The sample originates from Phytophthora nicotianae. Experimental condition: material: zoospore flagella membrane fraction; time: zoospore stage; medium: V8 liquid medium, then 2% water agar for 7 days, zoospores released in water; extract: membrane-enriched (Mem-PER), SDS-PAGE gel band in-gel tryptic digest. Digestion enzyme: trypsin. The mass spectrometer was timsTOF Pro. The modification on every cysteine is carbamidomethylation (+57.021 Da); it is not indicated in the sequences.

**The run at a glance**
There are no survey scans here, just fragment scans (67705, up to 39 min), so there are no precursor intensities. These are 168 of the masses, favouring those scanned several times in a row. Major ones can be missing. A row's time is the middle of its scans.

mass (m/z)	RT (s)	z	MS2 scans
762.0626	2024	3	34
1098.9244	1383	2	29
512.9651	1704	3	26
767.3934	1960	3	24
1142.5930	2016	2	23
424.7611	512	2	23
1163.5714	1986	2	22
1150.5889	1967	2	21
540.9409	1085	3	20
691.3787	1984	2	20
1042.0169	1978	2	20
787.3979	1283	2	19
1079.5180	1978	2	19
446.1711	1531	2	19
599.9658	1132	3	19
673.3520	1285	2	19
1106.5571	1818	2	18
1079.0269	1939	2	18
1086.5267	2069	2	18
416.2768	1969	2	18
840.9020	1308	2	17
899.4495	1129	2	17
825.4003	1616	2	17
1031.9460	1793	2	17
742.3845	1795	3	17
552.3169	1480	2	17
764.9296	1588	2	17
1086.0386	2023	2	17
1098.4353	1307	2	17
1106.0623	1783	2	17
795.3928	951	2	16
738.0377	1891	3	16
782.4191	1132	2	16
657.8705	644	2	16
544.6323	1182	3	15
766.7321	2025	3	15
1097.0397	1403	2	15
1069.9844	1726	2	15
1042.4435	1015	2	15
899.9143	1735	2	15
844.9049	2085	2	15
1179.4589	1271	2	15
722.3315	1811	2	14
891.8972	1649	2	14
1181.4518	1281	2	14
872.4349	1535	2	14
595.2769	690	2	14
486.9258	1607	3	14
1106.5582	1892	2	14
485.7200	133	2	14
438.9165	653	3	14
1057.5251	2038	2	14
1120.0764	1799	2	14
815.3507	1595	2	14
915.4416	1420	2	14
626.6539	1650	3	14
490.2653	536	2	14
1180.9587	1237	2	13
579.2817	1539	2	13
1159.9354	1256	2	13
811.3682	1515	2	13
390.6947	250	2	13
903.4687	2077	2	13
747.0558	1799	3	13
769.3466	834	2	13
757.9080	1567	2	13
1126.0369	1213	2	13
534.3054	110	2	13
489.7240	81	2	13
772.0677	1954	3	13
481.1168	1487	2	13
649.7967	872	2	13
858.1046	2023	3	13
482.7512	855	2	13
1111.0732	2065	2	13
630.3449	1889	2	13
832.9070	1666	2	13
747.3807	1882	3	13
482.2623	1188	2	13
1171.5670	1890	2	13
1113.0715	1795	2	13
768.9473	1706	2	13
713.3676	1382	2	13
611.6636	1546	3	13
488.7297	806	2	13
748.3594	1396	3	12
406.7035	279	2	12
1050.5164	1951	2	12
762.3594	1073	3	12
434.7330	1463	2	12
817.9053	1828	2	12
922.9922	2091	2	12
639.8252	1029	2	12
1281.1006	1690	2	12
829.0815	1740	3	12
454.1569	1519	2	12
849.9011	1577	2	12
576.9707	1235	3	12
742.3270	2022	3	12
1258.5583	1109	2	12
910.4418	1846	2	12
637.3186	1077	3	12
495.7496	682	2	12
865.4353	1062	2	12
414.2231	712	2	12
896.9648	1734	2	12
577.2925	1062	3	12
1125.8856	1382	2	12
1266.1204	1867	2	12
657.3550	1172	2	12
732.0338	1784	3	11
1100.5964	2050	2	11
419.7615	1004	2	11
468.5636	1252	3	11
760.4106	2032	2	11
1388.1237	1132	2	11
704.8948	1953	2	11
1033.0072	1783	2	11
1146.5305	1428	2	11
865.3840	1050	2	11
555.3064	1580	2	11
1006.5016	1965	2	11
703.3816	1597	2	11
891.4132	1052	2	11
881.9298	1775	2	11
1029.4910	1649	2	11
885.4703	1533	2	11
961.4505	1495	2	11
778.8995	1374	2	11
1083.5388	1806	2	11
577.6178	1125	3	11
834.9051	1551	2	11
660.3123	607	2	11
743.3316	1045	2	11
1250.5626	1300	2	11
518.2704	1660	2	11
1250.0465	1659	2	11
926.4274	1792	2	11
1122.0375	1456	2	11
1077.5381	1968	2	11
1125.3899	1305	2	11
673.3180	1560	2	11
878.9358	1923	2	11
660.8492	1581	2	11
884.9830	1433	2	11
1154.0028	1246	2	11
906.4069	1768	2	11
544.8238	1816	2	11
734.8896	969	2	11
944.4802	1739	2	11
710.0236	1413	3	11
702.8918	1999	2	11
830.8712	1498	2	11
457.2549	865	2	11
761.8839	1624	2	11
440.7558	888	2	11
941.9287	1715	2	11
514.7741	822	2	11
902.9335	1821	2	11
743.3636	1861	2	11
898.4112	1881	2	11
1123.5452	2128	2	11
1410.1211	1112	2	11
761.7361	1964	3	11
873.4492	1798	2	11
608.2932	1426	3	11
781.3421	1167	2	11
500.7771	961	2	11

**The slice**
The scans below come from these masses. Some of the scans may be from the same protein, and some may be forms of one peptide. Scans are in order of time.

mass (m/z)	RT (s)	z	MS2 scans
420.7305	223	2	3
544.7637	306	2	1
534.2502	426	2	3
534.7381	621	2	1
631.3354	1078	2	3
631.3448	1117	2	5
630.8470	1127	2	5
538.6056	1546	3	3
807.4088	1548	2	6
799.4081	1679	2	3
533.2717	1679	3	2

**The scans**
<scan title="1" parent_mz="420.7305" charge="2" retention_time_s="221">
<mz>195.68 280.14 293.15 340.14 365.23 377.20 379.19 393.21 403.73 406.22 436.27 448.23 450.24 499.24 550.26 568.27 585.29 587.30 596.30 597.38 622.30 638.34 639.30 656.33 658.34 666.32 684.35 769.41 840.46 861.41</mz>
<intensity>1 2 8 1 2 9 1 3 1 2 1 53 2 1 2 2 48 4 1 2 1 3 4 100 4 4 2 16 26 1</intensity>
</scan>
Matches:
* ALAHAMAR (prob. 99%)
Assignments: 377.20 y3, 448.23 y4, 585.29 y5, 293.15 y5 2+, 656.33 y6, 769.41 y7, 568.27 y5-NH3, 639.30 y6-NH3, 340.14 internal-HAM

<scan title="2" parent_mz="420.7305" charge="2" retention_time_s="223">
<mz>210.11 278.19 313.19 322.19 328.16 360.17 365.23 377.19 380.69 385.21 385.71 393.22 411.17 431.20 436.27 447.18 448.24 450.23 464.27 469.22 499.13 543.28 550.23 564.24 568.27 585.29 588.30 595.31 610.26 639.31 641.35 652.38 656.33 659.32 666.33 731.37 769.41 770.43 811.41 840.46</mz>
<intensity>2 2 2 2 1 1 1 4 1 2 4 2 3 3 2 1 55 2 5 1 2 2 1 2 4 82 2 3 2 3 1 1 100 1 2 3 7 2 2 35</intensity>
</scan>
Same precursor as scan 1 and at about the same time. Shared peaks include that scan's y3, y4, y5, y6 and y7.
Matches:
* ALAHAMAR (prob. 99%)
Assignments: 377.19 y3, 448.24 y4, 585.29 y5, 656.33 y6, 769.41 y7, 385.21 y7 2+, 393.22 b4, 464.27 b5, 595.31 b6, 666.33 b7, 360.17 y3-NH3, 431.20 y4-NH3, 568.27 y5-NH3, 639.31 y6-NH3, 365.23 a4, 436.27 a5, 840.46 p, 322.19 internal-LAH

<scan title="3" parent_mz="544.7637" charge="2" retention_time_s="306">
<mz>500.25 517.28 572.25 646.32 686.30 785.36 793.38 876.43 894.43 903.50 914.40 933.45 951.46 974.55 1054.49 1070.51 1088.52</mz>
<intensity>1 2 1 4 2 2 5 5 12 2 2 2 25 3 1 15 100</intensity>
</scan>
Matches:
* HGTFENVER (prob. 99%)
Assignments: 517.28 y4, 646.32 y5, 793.38 y6, 894.43 y7, 951.46 y8, 572.25 b5, 686.30 b6, 785.36 b7, 914.40 b8, 500.25 y4-NH3, 876.43 y7-H2O, 933.45 y8-H2O, 1088.52 p

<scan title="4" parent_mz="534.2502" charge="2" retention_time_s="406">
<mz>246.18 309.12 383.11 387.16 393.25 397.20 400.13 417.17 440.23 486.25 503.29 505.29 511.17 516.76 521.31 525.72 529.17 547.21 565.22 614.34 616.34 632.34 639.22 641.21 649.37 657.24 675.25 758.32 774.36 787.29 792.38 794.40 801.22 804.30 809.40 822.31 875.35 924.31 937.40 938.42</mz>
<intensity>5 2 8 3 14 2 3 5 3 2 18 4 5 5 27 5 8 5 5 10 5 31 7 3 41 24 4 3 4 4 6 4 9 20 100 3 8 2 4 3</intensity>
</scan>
Matches:
* EECQQFVK (prob. 99%)
Assignments: 246.18 y2, 393.25 y3, 521.31 y4, 649.37 y5, 809.40 y6, 675.25 b5, 822.31 b6, 632.34 y5-NH3, 792.38 y6-NH3, 529.17 b4-H2O, 657.24 b5-H2O, 804.30 b6-H2O

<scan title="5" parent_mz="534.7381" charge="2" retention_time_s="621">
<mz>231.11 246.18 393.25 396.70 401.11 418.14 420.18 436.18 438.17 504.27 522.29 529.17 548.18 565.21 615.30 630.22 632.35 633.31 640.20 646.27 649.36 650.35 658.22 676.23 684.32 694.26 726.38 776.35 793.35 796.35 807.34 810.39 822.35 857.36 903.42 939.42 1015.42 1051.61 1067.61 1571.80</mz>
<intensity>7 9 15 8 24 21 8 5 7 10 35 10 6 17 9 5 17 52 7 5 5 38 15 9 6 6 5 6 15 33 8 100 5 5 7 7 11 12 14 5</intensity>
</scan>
Relative to scan 4, this peptide measures about 0.98 Da heavier. The peaks in common include that scan's y2 and y3. Shifted by that mass: scan 4's b5 to 676.23, y4 to 522.29, y5 to 650.35, y6 to 810.39.
Matches:
* EECQQ(deam)FVK (prob. 99%)
Assignments: 246.18 y2, 393.25 y3, 522.29 y4, 650.35 y5, 810.39 y6, 939.42 y7, 676.23 b5, 793.35 y6-NH3, 401.11 b3-H2O, 529.17 b4-H2O, 658.22 b5-H2O, 418.14 internal-ECQ, 565.21 internal-CQQ(deam)F

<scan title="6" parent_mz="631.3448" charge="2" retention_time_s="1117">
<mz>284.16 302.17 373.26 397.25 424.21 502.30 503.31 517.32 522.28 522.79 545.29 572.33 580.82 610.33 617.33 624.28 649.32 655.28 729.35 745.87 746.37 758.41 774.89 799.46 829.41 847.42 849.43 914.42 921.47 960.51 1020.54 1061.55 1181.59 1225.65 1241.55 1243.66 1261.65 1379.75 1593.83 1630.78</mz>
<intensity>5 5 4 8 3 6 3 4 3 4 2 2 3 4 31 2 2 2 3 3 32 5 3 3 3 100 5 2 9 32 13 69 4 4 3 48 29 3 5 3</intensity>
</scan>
Matches:
* TVTITEN(deam)EVVR (prob. 90%)
Assignments: 373.26 y3, 502.30 y4, 617.33 y5, 746.37 y6, 847.42 y7, 424.21 y7 2+, 960.51 y8, 1061.55 y9, 580.82 y10 2+, 302.17 b3, 829.41 y7-H2O, 522.28 y9-H2O 2+, 284.16 b3-H2O, 397.25 b4-H2O

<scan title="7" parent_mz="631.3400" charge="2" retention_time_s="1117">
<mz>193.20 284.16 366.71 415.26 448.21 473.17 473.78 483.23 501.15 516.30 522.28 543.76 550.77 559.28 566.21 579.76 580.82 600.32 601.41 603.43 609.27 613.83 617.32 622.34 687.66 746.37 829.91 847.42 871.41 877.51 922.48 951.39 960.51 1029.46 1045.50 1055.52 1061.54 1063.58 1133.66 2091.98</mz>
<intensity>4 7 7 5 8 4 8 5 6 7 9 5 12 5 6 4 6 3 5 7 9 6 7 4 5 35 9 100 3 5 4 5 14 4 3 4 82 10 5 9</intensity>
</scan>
Same precursor as scan 6 and at about the same time. Shared peaks include scan 6's y5, y6, y7, y8, y9 and y10 2+.
Matches:
* TVTITEN(deam)EVVR (prob. 90%)
Assignments: 617.32 y5, 746.37 y6, 847.42 y7, 960.51 y8, 1061.54 y9, 580.82 y10 2+, 415.26 b4, 516.30 b5, 522.28 y9-H2O 2+, 284.16 b3-H2O, 871.41 b8-H2O, 622.34 p-H2O 2+

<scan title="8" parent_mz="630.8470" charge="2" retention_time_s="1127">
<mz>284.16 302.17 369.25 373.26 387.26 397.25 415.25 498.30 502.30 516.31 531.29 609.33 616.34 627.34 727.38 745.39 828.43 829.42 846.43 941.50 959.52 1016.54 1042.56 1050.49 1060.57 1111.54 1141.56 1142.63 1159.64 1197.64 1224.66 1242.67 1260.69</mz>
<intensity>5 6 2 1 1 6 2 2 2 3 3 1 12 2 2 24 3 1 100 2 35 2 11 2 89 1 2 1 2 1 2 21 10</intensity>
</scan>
Compared with scan 7, the neutral mass is about 0.99 Da lighter. Recurring here: scan 7's b4 and b5. Moved by the same mass: scan 7's y5 to 616.34, y6 to 745.39, y7 to 846.43, y8 to 959.52, y9 to 1060.57.
Matches:
* TVTITENEVVR (prob. 99%)
Assignments: 373.26 y3, 502.30 y4, 616.34 y5, 745.39 y6, 846.43 y7, 959.52 y8, 1060.57 y9, 1159.64 y10, 302.17 b3, 415.25 b4, 516.31 b5, 727.38 y6-H2O, 828.43 y7-H2O, 829.42 y7-NH3, 941.50 y8-H2O, 1042.56 y9-H2O, 284.16 b3-H2O, 397.25 b4-H2O, 498.30 b5-H2O, 627.34 b6-H2O, 387.26 a4, 1260.69 p

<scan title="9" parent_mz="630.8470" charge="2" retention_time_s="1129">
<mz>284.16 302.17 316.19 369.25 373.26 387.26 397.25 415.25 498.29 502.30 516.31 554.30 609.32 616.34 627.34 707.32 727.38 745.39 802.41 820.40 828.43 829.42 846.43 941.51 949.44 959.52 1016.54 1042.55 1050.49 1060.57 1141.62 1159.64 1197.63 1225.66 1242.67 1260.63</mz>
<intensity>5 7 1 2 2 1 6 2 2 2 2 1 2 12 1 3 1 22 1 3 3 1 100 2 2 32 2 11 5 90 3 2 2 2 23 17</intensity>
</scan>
Same precursor as scan 8 and at about the same time. Recurring here: scan 8's y3, y4, y5, y6, y7, y8, y9 and y10.
Matches:
* TVTITENEVVR (prob. 99%)
Assignments: 373.26 y3, 502.30 y4, 616.34 y5, 745.39 y6, 846.43 y7, 959.52 y8, 1060.57 y9, 1159.64 y10, 302.17 b3, 415.25 b4, 516.31 b5, 727.38 y6-H2O, 828.43 y7-H2O, 941.51 y8-H2O, 1042.55 y9-H2O, 1141.62 y10-H2O, 284.16 b3-H2O, 397.25 b4-H2O, 498.29 b5-H2O, 627.34 b6-H2O, 387.26 a4, 316.19 internal-TIT

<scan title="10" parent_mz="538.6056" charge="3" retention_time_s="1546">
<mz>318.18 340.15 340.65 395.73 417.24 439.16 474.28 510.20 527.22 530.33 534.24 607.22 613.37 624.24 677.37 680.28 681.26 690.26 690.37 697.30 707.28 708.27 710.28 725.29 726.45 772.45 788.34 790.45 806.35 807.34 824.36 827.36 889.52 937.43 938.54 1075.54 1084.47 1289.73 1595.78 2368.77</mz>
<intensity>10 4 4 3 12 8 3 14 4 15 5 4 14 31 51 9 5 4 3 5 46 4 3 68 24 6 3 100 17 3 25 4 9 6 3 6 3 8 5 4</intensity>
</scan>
Matches:
* DHADANTVIM(ox)LVGNK (prob. 99%)
Assignments: 318.18 y3, 417.24 y4, 530.33 y5, 677.37 y6, 790.45 y7, 395.73 y7 2+, 889.52 y8, 439.16 b4, 510.20 b5, 624.24 b6, 725.29 b7, 824.36 b8, 937.43 b9, 1084.47 b10, 726.45 y7-CH4SO, 607.22 b6-NH3, 707.28 b7-H2O, 806.35 b8-H2O, 807.34 b8-NH3

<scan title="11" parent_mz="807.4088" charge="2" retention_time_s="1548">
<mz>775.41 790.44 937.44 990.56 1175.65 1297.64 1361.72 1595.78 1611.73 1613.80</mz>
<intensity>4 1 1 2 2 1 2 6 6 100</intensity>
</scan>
Matches:
* DHADANTVIM(ox)LVGNK (prob. 90%)
Assignments: 790.44 y7, 990.56 y9, 1175.65 y11, 1361.72 y13, 937.44 b9, 775.41 p-CH4SO 2+, 1613.80 p

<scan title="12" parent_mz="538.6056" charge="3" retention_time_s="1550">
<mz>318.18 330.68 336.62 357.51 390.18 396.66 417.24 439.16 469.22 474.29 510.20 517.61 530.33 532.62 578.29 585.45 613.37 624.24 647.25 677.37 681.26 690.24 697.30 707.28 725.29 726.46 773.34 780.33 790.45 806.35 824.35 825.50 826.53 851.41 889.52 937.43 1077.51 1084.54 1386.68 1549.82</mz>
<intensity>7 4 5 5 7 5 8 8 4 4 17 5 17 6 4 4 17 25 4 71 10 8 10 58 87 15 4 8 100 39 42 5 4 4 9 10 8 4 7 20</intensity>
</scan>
The same precursor as scan 10 and at about the same time. Recurring here: that scan's b8, b9, y3, y4, y5, y6, y7 and y8.
Matches:
* DHADANTVIM(ox)LVGNK (prob. 99%)
Assignments: 318.18 y3, 417.24 y4, 530.33 y5, 677.37 y6, 790.45 y7, 889.52 y8, 439.16 b4, 510.20 b5, 624.24 b6, 725.29 b7, 824.35 b8, 937.43 b9, 469.22 b9 2+, 613.37 y6-CH4SO, 330.68 y6-NH3 2+, 726.46 y7-CH4SO, 707.28 b7-H2O, 806.35 b8-H2O, 697.30 a7

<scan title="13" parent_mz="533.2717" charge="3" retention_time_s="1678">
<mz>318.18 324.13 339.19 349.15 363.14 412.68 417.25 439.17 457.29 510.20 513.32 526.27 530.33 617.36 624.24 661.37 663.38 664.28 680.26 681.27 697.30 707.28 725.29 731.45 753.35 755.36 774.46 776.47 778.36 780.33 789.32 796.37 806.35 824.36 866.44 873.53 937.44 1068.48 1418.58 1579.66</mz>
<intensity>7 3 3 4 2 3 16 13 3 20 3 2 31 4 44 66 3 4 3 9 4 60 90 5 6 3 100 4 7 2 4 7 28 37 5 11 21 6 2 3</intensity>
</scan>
Compared with scan 10, this peptide measures about 16.00 Da lighter. The peaks in common include scan 10's b5, b6, b7, b8, b9, y3, y4 and y5. Shifted by that mass: scan 10's b10 to 1068.48, y6 to 661.37, y7 to 774.46, y8 to 873.53.
Matches:
* DHADANTVIMLVGNK (prob. 99%)
Assignments: 318.18 y3, 417.25 y4, 530.33 y5, 661.37 y6, 774.46 y7, 873.53 y8, 324.13 b3, 439.17 b4, 510.20 b5, 624.24 b6, 725.29 b7, 363.14 b7 2+, 824.36 b8, 412.68 b8 2+, 937.44 b9, 1068.48 b10, 707.28 b7-H2O, 806.35 b8-H2O, 697.30 a7, 796.37 a8, 457.29 internal-VIML

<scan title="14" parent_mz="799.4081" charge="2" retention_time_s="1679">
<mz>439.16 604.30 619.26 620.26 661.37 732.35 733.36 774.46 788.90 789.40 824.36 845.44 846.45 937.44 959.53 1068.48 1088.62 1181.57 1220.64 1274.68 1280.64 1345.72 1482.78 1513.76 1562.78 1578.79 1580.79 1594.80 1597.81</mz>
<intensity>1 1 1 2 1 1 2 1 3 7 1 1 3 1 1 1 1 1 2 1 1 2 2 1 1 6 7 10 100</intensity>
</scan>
Same neutral mass as scan 13, at another charge and at about the same time. Recurring here: that scan's b4, b8, b9, b10, y6 and y7.
Matches:
* DHADANTVIMLVGNK (prob. 90%)
Assignments: 661.37 y6, 774.46 y7, 1088.62 y10, 1274.68 y12, 1345.72 y13, 1482.78 y14, 439.16 b4, 824.36 b8, 937.44 b9, 1068.48 b10, 1181.57 b11, 1280.64 b12, 1597.81 p

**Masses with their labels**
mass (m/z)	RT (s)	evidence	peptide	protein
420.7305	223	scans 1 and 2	ALAHAMAR	Proteasome subunit beta (A0A0W8D518)
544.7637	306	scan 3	HGTFENVER	Uncharacterized protein (W2GPP6)
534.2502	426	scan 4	EECQQFVK	Proteasome subunit beta (A0A0W8D518)
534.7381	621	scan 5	EECQQ(deam)FVK	Proteasome subunit beta (A0A0W8D518)
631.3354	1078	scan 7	TVTITEN(deam)EVVR	Proteasome subunit beta (A0A0W8D518)
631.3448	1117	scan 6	TVTITEN(deam)EVVR	Proteasome subunit beta (A0A0W8D518)
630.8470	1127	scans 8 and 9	TVTITENEVVR	Proteasome subunit beta (A0A0W8D518)
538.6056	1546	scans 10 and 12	DHADANTVIM(ox)LVGNK	Uncharacterized protein (W2GPP6)
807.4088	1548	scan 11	DHADANTVIM(ox)LVGNK	Uncharacterized protein (W2GPP6)
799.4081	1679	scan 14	DHADANTVIMLVGNK	Uncharacterized protein (W2GPP6)
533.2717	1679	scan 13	DHADANTVIMLVGNK	Uncharacterized protein (W2GPP6)

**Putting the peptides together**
- Scans 1, 2, 4, 5, 6, 7, 8 and 9: 3 peptides of Proteasome subunit beta (AM587_10004878, A0A0W8D518). These scans cover residues 170-177, 179-186 and 196-206 of its 218 residues.
- Scans 3, 10, 11, 12, 13 and 14: 2 peptides of Uncharacterized protein (L915_10152, W2GPP6). These scans cover residues 97-105 and 112-126 of its 218 residues.